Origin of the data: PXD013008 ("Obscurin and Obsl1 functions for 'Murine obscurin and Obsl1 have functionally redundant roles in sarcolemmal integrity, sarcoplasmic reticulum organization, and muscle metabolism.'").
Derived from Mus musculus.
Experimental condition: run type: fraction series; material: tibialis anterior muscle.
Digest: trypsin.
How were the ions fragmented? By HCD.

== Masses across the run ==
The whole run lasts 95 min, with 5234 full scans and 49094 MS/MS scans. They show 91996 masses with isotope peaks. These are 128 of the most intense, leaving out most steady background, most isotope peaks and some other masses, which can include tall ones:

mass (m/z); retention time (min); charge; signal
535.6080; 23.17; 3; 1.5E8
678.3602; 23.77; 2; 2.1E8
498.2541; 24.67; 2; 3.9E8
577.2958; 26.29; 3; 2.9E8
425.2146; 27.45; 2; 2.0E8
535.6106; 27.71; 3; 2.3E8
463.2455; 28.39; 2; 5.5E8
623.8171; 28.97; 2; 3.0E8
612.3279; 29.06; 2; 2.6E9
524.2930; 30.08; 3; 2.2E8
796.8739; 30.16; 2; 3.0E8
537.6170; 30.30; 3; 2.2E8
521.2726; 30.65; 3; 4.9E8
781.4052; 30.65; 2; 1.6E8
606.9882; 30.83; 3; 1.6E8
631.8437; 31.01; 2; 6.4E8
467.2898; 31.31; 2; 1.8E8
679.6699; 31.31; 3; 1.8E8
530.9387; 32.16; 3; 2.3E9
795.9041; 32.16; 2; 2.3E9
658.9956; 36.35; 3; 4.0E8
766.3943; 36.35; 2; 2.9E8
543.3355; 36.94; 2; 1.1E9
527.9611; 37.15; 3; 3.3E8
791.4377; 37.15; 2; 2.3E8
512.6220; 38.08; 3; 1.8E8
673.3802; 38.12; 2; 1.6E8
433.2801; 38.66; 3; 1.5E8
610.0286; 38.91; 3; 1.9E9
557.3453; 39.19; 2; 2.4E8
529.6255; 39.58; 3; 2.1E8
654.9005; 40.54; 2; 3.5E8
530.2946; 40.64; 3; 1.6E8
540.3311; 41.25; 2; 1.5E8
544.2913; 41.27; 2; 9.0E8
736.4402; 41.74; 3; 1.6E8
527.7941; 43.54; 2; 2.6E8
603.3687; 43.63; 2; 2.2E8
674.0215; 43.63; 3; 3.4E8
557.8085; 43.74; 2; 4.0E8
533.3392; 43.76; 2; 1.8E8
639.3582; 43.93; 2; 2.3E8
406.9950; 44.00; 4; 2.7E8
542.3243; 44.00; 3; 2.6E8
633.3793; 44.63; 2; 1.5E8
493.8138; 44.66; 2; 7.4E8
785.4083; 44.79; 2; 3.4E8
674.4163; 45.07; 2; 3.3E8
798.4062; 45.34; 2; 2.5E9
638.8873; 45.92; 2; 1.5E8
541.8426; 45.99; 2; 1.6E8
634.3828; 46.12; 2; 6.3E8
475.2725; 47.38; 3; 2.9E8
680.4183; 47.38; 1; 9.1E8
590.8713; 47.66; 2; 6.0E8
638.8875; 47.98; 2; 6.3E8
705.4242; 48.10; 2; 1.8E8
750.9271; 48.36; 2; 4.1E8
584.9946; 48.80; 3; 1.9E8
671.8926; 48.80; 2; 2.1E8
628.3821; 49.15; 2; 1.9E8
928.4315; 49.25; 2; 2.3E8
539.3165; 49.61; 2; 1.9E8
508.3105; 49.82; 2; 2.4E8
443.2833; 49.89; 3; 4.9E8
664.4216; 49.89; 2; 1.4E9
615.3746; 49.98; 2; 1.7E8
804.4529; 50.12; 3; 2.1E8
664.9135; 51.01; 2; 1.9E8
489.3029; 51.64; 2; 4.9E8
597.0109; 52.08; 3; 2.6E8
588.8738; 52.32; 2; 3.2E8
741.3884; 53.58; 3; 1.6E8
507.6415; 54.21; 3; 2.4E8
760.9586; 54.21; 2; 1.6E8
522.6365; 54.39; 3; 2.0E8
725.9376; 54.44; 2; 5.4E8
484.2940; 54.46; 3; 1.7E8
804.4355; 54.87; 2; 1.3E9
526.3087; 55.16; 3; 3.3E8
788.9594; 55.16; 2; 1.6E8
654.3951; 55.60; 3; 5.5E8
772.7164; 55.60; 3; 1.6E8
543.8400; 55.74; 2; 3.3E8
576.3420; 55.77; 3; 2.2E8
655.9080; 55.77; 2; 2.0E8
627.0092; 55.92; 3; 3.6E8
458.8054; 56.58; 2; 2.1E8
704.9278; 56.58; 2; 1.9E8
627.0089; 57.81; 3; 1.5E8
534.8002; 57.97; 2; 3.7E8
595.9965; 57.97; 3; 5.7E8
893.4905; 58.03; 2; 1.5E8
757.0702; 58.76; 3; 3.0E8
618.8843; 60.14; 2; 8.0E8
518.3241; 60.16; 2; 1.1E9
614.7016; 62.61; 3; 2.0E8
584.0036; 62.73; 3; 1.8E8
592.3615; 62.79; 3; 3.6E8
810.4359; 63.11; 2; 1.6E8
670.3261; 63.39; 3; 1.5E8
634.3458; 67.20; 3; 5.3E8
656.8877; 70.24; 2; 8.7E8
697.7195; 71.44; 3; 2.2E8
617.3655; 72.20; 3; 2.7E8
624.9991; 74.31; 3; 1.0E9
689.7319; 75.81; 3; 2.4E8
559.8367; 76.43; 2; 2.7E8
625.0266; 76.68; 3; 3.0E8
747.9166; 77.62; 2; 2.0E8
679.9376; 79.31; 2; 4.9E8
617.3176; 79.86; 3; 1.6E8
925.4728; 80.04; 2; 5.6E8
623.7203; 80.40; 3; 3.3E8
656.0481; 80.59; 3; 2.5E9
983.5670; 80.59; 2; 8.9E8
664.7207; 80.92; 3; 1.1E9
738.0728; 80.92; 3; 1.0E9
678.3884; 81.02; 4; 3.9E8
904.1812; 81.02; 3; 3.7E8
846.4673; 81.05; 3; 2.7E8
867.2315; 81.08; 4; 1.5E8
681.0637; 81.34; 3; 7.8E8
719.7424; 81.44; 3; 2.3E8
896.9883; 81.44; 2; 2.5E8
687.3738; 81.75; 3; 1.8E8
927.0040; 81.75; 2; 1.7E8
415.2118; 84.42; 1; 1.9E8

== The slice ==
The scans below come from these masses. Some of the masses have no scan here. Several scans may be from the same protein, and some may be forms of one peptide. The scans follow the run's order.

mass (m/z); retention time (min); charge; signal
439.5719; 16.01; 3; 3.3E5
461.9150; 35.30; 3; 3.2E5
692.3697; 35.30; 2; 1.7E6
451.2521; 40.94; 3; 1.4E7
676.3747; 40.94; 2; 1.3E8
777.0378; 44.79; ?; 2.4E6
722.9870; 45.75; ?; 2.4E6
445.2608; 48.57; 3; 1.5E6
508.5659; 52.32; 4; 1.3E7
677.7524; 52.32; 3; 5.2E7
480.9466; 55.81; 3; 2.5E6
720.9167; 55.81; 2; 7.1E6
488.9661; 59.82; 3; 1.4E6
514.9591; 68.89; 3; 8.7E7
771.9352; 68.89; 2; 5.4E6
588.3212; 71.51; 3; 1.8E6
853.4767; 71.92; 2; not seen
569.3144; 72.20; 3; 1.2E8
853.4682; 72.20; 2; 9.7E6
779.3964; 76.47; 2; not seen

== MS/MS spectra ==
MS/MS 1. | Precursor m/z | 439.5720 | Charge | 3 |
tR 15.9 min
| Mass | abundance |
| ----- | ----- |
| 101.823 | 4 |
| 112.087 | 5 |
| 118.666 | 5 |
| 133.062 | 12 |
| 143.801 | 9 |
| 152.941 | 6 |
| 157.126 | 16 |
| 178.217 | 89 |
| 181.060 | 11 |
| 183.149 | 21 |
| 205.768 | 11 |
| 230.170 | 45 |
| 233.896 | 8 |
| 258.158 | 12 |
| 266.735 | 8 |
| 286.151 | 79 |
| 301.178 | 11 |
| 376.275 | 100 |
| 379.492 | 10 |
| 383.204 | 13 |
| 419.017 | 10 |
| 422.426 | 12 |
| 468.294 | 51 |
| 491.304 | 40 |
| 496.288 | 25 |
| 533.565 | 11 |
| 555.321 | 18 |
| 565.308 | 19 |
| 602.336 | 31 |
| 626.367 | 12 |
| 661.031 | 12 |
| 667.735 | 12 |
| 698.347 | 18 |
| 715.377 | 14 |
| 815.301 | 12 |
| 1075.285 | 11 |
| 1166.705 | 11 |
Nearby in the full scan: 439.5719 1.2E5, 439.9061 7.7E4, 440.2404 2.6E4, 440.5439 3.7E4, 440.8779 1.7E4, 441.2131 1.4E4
Match: [+42.0106]-SRPLSDQDK[+229.1629]
How sure: almost certain, 99%
Protein: Glycogen phosphorylase, muscle form (Pygm, Q9WUB3)
Peaks accounted for:
ion	m/z
Imm-R-NH3	112.09
cleaved tag	230.17
a(2)	258.16
b(2)	286.15
y(3)-H2O^2	301.18
y(1)	376.28
b(3)	383.20
a(4)	468.29
y(2)	491.30
b(4)	496.29
b(5)-H2O	565.31
y(3)-NH3	602.34
b(6)	698.35

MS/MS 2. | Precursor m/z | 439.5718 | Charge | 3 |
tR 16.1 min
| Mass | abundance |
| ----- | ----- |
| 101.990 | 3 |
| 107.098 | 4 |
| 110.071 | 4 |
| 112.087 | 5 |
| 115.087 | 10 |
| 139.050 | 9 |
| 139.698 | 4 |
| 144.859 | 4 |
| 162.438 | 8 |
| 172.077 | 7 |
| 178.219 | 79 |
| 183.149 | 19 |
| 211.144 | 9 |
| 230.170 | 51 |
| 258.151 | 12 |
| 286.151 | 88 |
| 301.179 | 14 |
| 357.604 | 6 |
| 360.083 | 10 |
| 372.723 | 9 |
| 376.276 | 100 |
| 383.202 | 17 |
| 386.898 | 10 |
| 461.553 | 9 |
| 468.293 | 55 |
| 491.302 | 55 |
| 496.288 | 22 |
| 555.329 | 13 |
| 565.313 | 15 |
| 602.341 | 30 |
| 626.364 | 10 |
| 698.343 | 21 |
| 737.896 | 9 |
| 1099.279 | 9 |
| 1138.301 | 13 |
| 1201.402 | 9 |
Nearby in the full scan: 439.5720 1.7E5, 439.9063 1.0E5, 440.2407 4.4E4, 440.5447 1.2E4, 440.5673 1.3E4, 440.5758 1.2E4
Same precursor as scan 1 and at about the same time. Shared peaks include scan 1's b(2), b(3), b(4), b(6), y(1) and y(2).
Match: [+42.0106]-SRPLSDQDK[+229.1629]
How sure: almost certain, 99%
Protein: Glycogen phosphorylase, muscle form (Pygm, Q9WUB3)
Peaks accounted for:
ion	m/z
Imm-R-NH3	112.09
int PL-CO	183.15
int PL	211.14
cleaved tag	230.17
b(2)	286.15
y(3)-H2O^2	301.18
y(1)	376.28
b(3)	383.20
a(4)	468.29
y(2)	491.30
b(4)	496.29
b(5)-H2O	565.31
b(6)	698.34

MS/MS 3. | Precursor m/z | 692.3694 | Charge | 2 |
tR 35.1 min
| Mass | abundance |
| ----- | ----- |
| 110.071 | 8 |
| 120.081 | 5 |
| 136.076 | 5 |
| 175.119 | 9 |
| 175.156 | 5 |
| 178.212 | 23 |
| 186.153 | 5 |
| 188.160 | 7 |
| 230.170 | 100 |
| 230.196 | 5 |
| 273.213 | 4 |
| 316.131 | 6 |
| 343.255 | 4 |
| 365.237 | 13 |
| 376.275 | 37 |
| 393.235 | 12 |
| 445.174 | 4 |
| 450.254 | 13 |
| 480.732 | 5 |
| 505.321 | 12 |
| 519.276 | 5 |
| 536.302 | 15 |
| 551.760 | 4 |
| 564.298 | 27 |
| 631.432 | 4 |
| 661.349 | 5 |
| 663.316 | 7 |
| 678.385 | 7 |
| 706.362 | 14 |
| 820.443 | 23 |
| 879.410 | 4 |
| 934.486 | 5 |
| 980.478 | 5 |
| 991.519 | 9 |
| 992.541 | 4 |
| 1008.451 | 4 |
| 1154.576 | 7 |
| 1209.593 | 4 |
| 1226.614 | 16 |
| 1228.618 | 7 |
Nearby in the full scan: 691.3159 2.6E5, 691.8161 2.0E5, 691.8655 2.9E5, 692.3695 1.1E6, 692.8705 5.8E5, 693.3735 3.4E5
Match: [+229.1629]-YGNPW[+31.9898]EK[+229.1629]
How sure: highly likely, 90%
Protein: Glycogen phosphorylase, muscle form (Pygm, Q9WUB3) (or a close relative)
Peaks accounted for:
ion	m/z
Imm-Y	136.08
cleaved tag	230.17
int PW[+31.9898]	316.13
a(1)	365.24
y(1)	376.28
b(1)	393.24
int PW[+31.9898]E	445.17
b(2)	450.25
y(2)	505.32
a(3)	536.30
b(3)	564.30
b(4)	661.35
y(3)-NH3	706.36
y(4)	820.44
b(5)	879.41
y(5)	934.49
y(6)	991.52
b(6)	1008.45

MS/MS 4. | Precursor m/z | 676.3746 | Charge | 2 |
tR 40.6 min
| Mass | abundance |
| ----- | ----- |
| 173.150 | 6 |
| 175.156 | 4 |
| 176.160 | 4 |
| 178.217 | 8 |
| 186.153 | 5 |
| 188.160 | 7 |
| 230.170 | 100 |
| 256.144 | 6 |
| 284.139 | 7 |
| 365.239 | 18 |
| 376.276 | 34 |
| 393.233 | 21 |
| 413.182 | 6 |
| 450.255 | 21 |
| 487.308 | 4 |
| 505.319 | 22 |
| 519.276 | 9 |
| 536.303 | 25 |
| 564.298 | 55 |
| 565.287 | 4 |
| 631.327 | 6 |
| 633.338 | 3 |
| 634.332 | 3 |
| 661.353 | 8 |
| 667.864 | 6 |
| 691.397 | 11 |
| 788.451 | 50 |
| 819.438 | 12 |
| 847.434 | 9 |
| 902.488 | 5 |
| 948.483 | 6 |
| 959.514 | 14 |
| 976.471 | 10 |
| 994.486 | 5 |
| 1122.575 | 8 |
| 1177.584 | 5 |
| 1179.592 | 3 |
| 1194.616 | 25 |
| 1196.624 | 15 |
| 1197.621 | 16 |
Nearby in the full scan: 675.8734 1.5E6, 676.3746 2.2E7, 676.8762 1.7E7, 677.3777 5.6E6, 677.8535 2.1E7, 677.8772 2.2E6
Against scan 3, this peptide measures about 31.99 Da lighter. The peaks in common include scan 3's b(1), b(2), b(3), b(4), y(1) and y(2). Moved by the same mass: scan 3's b(5) to 847.43, b(6) to 976.47, y(4) to 788.45, y(5) to 902.49, y(6) to 959.51.
Match: [+229.1629]-YGNPWEK[+229.1629]
How sure: almost certain, 99%
Protein: Glycogen phosphorylase, muscle form (Pygm, Q9WUB3) (or a close relative)
Peaks accounted for:
ion	m/z
cleaved tag	230.17
int PW-CO	256.14
int PW	284.14
a(1)	365.24
y(1)	376.28
b(1)	393.23
int PWE	413.18
b(2)	450.26
y(2)-H2O	487.31
y(2)	505.32
a(3)	536.30
b(3)	564.30
b(4)	661.35
parent-NH3^2	667.86
y(3)	691.40
y(4)	788.45
a(5)	819.44
b(5)	847.43
y(5)	902.49
a(6)	948.48
y(6)	959.51
b(6)	976.47

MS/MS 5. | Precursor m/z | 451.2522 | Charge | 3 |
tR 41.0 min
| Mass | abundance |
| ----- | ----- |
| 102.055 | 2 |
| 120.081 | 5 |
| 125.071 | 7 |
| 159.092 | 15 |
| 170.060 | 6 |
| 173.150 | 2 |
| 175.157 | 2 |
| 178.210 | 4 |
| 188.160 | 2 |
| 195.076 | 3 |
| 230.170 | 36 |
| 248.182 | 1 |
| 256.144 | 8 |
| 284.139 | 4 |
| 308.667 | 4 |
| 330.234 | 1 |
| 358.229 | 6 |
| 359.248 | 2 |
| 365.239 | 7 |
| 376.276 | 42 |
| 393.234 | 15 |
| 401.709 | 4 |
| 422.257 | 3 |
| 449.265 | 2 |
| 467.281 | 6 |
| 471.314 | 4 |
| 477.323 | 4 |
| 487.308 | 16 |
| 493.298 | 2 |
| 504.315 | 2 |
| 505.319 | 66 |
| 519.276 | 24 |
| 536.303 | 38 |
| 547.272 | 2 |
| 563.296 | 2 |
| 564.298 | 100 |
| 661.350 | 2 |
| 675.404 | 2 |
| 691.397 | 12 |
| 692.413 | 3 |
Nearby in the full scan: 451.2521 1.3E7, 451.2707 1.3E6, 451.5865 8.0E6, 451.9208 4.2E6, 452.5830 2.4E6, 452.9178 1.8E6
The same neutral mass as scan 4, in a different charge state and at about the same time. Shared peaks include scan 4's b(1), b(3), b(4), y(1), y(2) and y(3).
Match: [+229.1629]-YGNPWEK[+229.1629]
How sure: almost certain, 99%
Protein: Glycogen phosphorylase, muscle form (Pygm, Q9WUB3) (or a close relative)
Peaks accounted for:
ion	m/z
Imm-E	102.06
Imm-W	159.09
cleaved tag	230.17
int PW-CO	256.14
int PW	284.14
y(1)-NH3	359.25
a(1)	365.24
y(1)	376.28
b(1)	393.23
a(2)	422.26
y(2)-H2O	487.31
y(2)	505.32
a(3)	536.30
b(3)-NH3	547.27
b(3)	564.30
b(4)	661.35
y(3)	691.40

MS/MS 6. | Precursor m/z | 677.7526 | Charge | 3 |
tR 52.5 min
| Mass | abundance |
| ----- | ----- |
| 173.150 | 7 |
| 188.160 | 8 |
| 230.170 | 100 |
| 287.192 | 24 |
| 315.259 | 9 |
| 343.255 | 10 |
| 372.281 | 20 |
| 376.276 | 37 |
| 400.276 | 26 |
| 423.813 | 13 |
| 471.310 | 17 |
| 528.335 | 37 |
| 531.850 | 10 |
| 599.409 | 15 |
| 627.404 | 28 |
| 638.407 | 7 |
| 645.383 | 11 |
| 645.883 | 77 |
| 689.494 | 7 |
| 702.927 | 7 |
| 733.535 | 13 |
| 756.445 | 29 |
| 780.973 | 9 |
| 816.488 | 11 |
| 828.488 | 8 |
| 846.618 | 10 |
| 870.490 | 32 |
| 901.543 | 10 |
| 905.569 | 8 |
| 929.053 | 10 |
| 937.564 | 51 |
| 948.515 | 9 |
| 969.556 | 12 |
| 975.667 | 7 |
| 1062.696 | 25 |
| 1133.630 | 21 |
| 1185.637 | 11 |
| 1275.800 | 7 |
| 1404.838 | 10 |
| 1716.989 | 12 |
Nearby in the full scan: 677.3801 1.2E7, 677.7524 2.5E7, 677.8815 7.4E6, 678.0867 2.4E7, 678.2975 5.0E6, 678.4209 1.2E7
Match: [+229.1629]-GLAGVENVSELK[+229.1629]K[+229.1629]
How sure: almost certain, 99%
Protein: Glycogen phosphorylase, muscle form (Pygm, Q9WUB3)
Peaks accounted for:
ion	m/z
cleaved tag	230.17
b(1)	287.19
a(2)	372.28
y(1)	376.28
b(2)	400.28
y(3)^2	423.81
b(3)	471.31
b(4)	528.34
y(5)^2	531.85
a(5)	599.41
b(5)	627.40
y(7)^2	638.41
y(8)^2	702.93
y(2)	733.54
b(6)	756.45
y(10)^2	780.97
y(11)^2	816.49
b(12)^2	828.49
y(3)	846.62
b(7)	870.49
b(8)	969.56
y(4)	975.67
y(5)	1062.70
b(10)	1185.64
y(7)	1275.80
y(8)	1404.84

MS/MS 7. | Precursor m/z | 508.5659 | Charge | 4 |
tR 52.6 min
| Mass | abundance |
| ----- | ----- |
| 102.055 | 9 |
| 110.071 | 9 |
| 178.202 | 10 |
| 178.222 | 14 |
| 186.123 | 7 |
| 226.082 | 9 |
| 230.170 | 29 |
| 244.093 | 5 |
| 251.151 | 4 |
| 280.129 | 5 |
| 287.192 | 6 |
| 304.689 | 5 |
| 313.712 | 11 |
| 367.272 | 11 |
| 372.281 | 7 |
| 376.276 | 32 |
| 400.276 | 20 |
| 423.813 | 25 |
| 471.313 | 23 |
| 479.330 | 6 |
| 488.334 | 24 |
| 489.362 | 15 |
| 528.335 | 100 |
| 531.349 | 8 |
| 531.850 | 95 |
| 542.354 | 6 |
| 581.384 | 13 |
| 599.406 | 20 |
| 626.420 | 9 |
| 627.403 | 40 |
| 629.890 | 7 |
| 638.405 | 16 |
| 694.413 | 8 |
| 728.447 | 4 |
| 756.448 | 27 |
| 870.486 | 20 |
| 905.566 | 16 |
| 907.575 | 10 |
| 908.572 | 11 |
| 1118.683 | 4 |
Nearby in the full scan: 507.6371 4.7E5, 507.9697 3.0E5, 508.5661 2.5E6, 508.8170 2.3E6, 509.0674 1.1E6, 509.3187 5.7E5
The same neutral mass as scan 6, at another charge and at about the same time. Shared peaks include that scan's b(4), b(5), b(6), b(7), y(1), y(3)^2, y(5)^2 and y(7)^2.
Match: [+229.1629]-GLAGVENVSELK[+229.1629]K[+229.1629]
How sure: almost certain, 99%
Protein: Glycogen phosphorylase, muscle form (Pygm, Q9WUB3)
Peaks accounted for:
ion	m/z
Imm-E	102.06
int EN-H2O	226.08
cleaved tag	230.17
int EN	244.09
b(1)	287.19
y(2)^2	367.27
a(2)	372.28
y(1)	376.28
b(2)	400.28
y(3)^2	423.81
b(3)	471.31
y(4)-H2O^2	479.33
y(4)^2	488.33
b(4)	528.34
y(5)^2	531.85
y(6)^2	581.38
a(5)	599.41
b(5)	627.40
y(7)-NH3^2	629.89
y(7)^2	638.41
y(8)-NH3^2	694.41
a(6)	728.45
b(6)	756.45
b(7)	870.49

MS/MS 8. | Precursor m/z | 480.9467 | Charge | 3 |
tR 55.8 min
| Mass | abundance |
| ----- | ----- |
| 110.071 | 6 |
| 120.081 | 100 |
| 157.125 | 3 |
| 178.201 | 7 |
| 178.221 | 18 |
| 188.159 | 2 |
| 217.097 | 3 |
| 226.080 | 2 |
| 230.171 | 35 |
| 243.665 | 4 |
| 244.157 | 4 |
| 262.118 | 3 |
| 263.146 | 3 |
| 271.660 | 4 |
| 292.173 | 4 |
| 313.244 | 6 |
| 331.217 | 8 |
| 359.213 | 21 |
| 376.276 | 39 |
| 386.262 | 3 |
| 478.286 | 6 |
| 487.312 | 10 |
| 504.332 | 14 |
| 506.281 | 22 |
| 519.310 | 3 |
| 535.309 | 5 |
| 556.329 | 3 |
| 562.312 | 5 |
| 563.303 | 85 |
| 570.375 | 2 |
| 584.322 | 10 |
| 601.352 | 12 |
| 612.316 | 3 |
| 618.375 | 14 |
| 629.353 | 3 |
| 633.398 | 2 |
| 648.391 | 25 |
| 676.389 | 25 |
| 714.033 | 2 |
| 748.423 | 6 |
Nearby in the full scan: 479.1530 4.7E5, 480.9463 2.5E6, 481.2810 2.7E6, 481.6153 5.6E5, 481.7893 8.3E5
Match: [+229.1629]-EFGIFNQK[+229.1629]
How sure: almost certain, 99%
Protein: Glycogen phosphorylase, muscle form (Pygm, Q9WUB3) (or a close relative)
Peaks accounted for:
ion	m/z
Imm-F	120.08
cleaved tag	230.17
y(2)-NH3^2	244.16
int FN	262.12
a(1)	331.22
b(1)	359.21
y(1)	376.28
a(2)	478.29
y(2)-NH3	487.31
y(2)	504.33
b(2)	506.28
a(3)	535.31
b(3)	563.30
y(3)-NH3	601.35
y(3)	618.38
a(4)	648.39
b(4)	676.39
y(4)-NH3	748.42

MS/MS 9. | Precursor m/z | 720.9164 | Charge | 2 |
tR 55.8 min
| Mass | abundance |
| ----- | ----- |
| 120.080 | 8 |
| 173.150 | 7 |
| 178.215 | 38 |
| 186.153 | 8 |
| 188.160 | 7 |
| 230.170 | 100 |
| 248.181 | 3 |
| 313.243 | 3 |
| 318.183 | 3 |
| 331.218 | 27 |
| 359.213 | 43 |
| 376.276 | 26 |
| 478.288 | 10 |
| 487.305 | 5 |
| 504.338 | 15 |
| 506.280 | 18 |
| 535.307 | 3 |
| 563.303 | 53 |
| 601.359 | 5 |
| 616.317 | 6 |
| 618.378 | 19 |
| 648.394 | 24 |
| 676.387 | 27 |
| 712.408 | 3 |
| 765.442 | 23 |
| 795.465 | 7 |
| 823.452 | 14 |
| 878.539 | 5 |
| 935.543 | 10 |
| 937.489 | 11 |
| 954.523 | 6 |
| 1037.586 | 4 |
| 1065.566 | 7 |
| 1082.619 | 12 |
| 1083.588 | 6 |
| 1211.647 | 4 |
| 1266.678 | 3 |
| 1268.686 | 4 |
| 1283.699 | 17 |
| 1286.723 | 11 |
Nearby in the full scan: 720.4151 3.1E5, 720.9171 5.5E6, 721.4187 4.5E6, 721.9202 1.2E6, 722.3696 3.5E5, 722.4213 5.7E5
The same neutral mass as scan 8, in a different charge state and at about the same time. The peaks in common include that scan's b(1), b(2), b(3), b(4), y(1), y(2) and y(3).
Match: [+229.1629]-EFGIFNQK[+229.1629]
How sure: almost certain, 99%
Protein: Glycogen phosphorylase, muscle form (Pygm, Q9WUB3) (or a close relative)
Peaks accounted for:
ion	m/z
Imm-F	120.08
cleaved tag	230.17
int FGI	318.18
a(1)	331.22
b(1)	359.21
y(1)	376.28
a(2)	478.29
y(2)-NH3	487.31
y(2)	504.34
b(2)	506.28
a(3)	535.31
b(3)	563.30
y(3)-NH3	601.36
y(3)	618.38
a(4)	648.39
b(4)	676.39
parent-NH3^2	712.41
y(4)	765.44
a(5)	795.47
b(5)	823.45
y(5)	878.54
y(6)	935.54
b(6)	937.49
b(7)	1065.57
y(7)	1082.62

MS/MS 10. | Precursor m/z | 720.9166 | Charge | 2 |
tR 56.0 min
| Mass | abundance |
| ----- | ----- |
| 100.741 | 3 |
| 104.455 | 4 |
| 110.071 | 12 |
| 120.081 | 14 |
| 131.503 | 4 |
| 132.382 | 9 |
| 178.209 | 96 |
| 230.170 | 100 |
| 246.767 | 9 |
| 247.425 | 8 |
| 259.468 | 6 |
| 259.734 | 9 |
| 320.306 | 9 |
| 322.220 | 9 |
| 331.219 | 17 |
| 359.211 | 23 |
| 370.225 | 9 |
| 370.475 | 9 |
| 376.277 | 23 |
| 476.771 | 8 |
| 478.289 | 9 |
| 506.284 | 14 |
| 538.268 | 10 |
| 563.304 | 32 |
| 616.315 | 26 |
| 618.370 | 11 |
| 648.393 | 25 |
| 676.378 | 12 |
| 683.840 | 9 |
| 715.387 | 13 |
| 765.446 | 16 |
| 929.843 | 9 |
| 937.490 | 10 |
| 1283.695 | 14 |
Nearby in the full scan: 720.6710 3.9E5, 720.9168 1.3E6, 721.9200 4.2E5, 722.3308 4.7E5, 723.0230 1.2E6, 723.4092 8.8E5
The same neutral mass as scan 8, at another charge and at about the same time. Recurring here: that scan's b(1), b(2), b(3), b(4), y(1) and y(3).
Match: [+229.1629]-EFGIFNQK[+229.1629]
How sure: almost certain, 99%
Protein: Glycogen phosphorylase, muscle form (Pygm, Q9WUB3) (or a close relative)
Peaks accounted for:
ion	m/z
Imm-F	120.08
cleaved tag	230.17
a(1)	331.22
b(1)	359.21
y(1)	376.28
a(2)	478.29
b(2)	506.28
b(3)	563.30
y(3)	618.37
a(4)	648.39
b(4)	676.38
y(4)	765.45
b(6)	937.49

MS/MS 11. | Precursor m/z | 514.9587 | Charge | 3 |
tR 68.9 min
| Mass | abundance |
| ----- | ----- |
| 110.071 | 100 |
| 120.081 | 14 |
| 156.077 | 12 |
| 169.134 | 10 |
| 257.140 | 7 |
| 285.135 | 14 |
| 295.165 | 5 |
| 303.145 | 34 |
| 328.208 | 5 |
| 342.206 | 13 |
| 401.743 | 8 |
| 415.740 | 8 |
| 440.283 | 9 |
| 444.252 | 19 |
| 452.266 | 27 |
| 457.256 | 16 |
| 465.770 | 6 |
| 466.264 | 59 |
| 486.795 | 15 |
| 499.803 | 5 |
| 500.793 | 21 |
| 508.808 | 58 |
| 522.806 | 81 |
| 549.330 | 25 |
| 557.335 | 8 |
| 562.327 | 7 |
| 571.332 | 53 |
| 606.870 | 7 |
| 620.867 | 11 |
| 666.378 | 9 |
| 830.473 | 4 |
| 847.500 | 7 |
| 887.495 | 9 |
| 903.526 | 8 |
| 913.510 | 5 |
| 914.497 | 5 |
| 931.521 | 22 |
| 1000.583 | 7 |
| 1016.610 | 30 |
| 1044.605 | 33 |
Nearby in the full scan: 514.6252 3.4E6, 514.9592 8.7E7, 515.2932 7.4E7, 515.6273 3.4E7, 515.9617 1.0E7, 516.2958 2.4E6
Match: [+229.1629]-ARPEFTLPVHF
How sure: almost certain, 99%
Protein: Glycogen phosphorylase, muscle form (Pygm, Q9WUB3)
Peaks accounted for:
ion	m/z
Imm-H	110.07
Imm-F	120.08
y(2)-H2O	285.14
y(2)	303.15
b(4)^2	342.21
b(5)^2	415.74
b(2)-NH3	440.28
b(6)-H2O^2	457.26
b(6)^2	466.26
b(7)^2	522.81
b(8)-H2O^2	562.33
b(8)^2	571.33
b(9)^2	620.87
b(4)-NH3	666.38
b(5)	830.47
a(6)	903.53
b(6)-H2O	913.51
b(6)-NH3	914.50
b(6)	931.52
a(7)	1016.61
b(7)	1044.61

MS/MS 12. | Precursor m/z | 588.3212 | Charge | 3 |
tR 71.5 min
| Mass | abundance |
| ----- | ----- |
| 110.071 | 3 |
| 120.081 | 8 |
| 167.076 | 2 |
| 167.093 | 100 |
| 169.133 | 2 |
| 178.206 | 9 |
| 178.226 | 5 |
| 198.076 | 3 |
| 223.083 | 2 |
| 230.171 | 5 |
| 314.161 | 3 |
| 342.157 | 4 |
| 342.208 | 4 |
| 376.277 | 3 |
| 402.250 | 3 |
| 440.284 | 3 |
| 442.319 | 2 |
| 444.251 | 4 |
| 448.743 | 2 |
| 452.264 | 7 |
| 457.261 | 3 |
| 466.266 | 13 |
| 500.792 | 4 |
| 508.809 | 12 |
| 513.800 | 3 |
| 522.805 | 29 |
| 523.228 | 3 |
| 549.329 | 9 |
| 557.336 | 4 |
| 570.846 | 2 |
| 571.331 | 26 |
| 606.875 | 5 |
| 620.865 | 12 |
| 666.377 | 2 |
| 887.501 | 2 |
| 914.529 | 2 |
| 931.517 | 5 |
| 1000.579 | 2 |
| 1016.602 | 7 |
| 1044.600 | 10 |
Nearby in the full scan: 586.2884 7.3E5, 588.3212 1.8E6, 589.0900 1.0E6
Relative to scan 11, this peptide measures about 220.09 Da heavier. Recurring here: that scan's b(4)^2, b(6), b(6)^2, b(7), b(7)^2, b(8)^2 and b(9)^2. Moved by the same mass: that scan's y(2) to 523.23 (y(4) here).
Match: [+229.1629]-ARPEFTLPVHFYG
How sure: more likely than not, 75%
Protein: Glycogen phosphorylase, muscle form (Pygm, Q9WUB3), if the peptide is right
Peaks accounted for:
ion	m/z
Imm-H	110.07
Imm-F	120.08
cleaved tag	230.17
b(4)^2	342.21
b(2)-NH3	440.28
b(6)-H2O^2	457.26
b(6)^2	466.27
b(7)-H2O^2	513.80
b(7)^2	522.81
y(4)	523.23
b(8)^2	571.33
b(9)^2	620.87
b(4)-NH3	666.38
b(6)	931.52
a(7)	1016.60
b(7)	1044.60

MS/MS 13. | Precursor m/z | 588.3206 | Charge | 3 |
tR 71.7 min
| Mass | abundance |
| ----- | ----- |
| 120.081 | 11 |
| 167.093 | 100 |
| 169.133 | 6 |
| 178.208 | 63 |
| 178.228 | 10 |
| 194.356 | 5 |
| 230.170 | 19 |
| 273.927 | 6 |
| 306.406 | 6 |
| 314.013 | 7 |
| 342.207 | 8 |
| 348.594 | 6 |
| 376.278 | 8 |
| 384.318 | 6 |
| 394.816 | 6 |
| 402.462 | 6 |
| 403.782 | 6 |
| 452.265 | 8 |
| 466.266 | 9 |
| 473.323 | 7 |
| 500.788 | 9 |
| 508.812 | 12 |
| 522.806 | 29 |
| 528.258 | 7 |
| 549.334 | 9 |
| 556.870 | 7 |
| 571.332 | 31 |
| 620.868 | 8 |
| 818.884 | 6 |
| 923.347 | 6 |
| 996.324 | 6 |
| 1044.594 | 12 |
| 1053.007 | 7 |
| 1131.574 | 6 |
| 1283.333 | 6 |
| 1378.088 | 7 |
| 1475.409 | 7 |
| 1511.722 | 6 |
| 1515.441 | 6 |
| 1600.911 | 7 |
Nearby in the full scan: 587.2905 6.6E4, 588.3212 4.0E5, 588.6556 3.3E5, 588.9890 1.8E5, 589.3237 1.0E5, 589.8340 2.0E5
Against scan 11, the neutral mass is about 220.09 Da heavier. Recurring here: that scan's b(4)^2, b(6)^2, b(7)^2, b(8)^2 and b(9)^2.
Match: [+229.1629]-ARPEFTLPVHFYG
How sure: about even, 60%
Protein: Glycogen phosphorylase, muscle form (Pygm, Q9WUB3), if the peptide is right
Peaks accounted for:
ion	m/z
Imm-F	120.08
cleaved tag	230.17
b(4)^2	342.21
b(6)^2	466.27
b(7)^2	522.81
b(8)^2	571.33
b(9)^2	620.87

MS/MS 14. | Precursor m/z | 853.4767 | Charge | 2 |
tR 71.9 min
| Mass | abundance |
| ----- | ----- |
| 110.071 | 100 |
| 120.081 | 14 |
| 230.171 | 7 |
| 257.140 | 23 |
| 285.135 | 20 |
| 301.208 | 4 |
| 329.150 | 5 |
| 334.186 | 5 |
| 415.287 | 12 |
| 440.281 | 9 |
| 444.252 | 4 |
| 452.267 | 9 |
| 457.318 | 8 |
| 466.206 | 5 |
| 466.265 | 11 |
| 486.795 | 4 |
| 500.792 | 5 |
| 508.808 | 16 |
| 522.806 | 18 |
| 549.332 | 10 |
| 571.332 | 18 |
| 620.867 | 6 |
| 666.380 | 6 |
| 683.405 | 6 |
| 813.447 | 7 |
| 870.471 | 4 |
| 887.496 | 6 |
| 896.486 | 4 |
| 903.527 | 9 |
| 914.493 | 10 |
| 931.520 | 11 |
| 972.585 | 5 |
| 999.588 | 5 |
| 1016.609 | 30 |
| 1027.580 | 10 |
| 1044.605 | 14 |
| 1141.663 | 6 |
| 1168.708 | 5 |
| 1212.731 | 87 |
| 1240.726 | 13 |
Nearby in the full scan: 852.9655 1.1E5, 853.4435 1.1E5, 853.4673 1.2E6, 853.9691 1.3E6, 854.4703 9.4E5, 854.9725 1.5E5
Relative to scan 11, the neutral mass is about 163.08 Da heavier. Shared peaks include scan 11's b(6), b(6)^2, b(7), b(7)^2, b(8)^2 and b(9)^2.
Match: [+229.1629]-ARPEFTLPVHFY
How sure: highly likely, 90%
Protein: Glycogen phosphorylase, muscle form (Pygm, Q9WUB3)
Peaks accounted for:
ion	m/z
Imm-H	110.07
Imm-F	120.08
cleaved tag	230.17
int HF-CO	257.14
int HF	285.14
b(1)	301.21
y(2)	329.15
int PVH	334.19
b(2)-NH3	440.28
y(3)	466.21
b(6)^2	466.27
b(7)^2	522.81
b(8)^2	571.33
b(9)^2	620.87
b(4)-NH3	666.38
b(4)	683.41
b(5)-NH3	813.45
a(6)	903.53
b(6)-NH3	914.49
b(6)	931.52
a(7)	1016.61
b(7)-NH3	1027.58
b(7)	1044.61
b(8)	1141.66
a(9)	1212.73
b(9)	1240.73

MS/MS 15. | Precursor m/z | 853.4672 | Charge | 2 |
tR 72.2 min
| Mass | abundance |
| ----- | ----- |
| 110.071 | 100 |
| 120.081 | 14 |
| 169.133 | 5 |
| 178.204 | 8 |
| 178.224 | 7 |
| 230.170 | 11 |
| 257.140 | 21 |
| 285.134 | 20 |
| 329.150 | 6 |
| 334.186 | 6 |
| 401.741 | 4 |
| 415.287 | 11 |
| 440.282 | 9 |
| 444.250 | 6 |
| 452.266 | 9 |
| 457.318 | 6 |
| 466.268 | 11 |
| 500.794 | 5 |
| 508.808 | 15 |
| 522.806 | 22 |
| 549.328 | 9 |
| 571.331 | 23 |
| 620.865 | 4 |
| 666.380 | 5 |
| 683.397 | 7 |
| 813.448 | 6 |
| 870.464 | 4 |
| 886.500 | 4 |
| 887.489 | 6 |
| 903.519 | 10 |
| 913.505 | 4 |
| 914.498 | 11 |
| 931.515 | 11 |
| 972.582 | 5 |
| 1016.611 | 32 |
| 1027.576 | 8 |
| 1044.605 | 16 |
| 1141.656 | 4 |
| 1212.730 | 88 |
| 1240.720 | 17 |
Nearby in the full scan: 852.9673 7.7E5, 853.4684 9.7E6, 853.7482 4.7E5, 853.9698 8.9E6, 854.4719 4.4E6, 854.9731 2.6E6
Same precursor as scan 14 and at about the same time. Recurring here: that scan's b(6)^2, b(7), b(7)^2, b(8), b(8)^2, b(9), b(9)^2 and y(2).
Match: [+229.1629]-ARPEFTLPVHFY
How sure: almost certain, 99%
Protein: Glycogen phosphorylase, muscle form (Pygm, Q9WUB3)
Peaks accounted for:
ion	m/z
Imm-H	110.07
Imm-F	120.08
cleaved tag	230.17
int HF-CO	257.14
int HF	285.13
y(2)	329.15
int PVH	334.19
b(2)-NH3	440.28
b(6)^2	466.27
b(7)^2	522.81
b(8)^2	571.33
b(9)^2	620.87
b(4)-NH3	666.38
b(4)	683.40
b(5)-NH3	813.45
a(6)	903.52
b(6)-H2O	913.51
b(6)-NH3	914.50
b(6)	931.52
a(7)	1016.61
b(7)-NH3	1027.58
b(7)	1044.61
b(8)	1141.66
a(9)	1212.73
b(9)	1240.72

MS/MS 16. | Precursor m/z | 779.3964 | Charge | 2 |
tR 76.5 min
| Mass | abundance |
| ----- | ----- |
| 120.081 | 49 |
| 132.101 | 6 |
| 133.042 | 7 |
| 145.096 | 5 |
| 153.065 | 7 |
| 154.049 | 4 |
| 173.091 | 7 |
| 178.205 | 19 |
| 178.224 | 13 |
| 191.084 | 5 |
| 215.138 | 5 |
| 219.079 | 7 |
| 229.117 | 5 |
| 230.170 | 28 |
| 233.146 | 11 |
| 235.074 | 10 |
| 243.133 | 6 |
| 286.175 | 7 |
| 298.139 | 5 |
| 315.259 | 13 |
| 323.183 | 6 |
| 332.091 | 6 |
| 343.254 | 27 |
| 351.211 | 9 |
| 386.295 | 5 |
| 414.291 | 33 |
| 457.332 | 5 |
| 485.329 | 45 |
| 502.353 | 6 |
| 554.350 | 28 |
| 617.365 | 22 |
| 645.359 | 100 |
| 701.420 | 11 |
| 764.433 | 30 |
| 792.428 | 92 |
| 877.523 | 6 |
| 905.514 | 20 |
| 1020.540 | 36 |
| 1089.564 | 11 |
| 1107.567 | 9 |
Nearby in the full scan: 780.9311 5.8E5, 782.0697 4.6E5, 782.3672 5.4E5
Match: [+229.1629]-LAAC[+57.0215]FLDSM[+15.9949]ATL
How sure: almost certain, 99%
Protein: Glycogen phosphorylase, muscle form (Pygm, Q9WUB3) (or a close relative)
Peaks accounted for:
ion	m/z
Imm-F	120.08
y(1)	132.10
Imm-C(cam)	133.04
int AT-CO	145.10
int AT	173.09
int M[+15.9949]A-CO	191.08
y(2)-H2O	215.14
int M[+15.9949]A	219.08
int LD	229.12
cleaved tag	230.17
y(2)	233.15
int SM[+15.9949]	235.07
y(3)-H2O	286.18
a(1)	315.26
b(1)	343.25
a(2)	386.30
b(2)	414.29
a(3)	457.33
b(3)	485.33
a(4)	617.37
b(4)	645.36
a(5)	764.43
b(5)	792.43
b(6)	905.51
b(7)	1020.54
b(8)-H2O	1089.56
b(8)	1107.57

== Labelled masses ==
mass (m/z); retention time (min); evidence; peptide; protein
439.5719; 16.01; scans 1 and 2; [+42.0106]-SRPLSDQDK[+229.1629]; Pygm
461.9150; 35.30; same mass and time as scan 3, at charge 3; [+229.1629]-YGNPW[+31.9898]EK[+229.1629]; Pygm (or a close relative)
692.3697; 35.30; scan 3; [+229.1629]-YGNPW[+31.9898]EK[+229.1629]; Pygm (or a close relative)
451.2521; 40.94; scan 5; [+229.1629]-YGNPWEK[+229.1629]; Pygm (or a close relative)
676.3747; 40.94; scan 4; [+229.1629]-YGNPWEK[+229.1629]; Pygm (or a close relative)
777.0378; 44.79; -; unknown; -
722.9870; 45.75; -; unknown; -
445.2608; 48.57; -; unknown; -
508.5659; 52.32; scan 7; [+229.1629]-GLAGVENVSELK[+229.1629]K[+229.1629]; Pygm
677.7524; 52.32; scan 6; [+229.1629]-GLAGVENVSELK[+229.1629]K[+229.1629]; Pygm
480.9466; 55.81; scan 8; [+229.1629]-EFGIFNQK[+229.1629]; Pygm (or a close relative)
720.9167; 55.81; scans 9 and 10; [+229.1629]-EFGIFNQK[+229.1629]; Pygm (or a close relative)
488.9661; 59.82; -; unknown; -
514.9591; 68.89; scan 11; [+229.1629]-ARPEFTLPVHF; Pygm
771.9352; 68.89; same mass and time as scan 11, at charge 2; [+229.1629]-ARPEFTLPVHF; Pygm
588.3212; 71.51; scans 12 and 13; [+229.1629]-ARPEFTLPVHFYG (uncertain); Pygm, if the peptide is right
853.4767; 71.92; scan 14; [+229.1629]-ARPEFTLPVHFY; Pygm
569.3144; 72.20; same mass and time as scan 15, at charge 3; [+229.1629]-ARPEFTLPVHFY; Pygm
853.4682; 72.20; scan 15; [+229.1629]-ARPEFTLPVHFY; Pygm
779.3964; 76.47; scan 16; [+229.1629]-LAAC[+57.0215]FLDSM[+15.9949]ATL; Pygm (or a close relative)

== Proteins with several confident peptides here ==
- Scans 1, 2, 3, 4, 5, 6, 7, 8, 9, 10, 11, 14, 15 and 16: 7 peptides of Glycogen phosphorylase, muscle form (Pygm, Q9WUB3). These scans cover residues 2-10, 18-30, 140-151, 163-170 and 186-204 of its 842 residues. 3 of the peptides could also come from a close relative. Scans 12 and 13 may belong here too.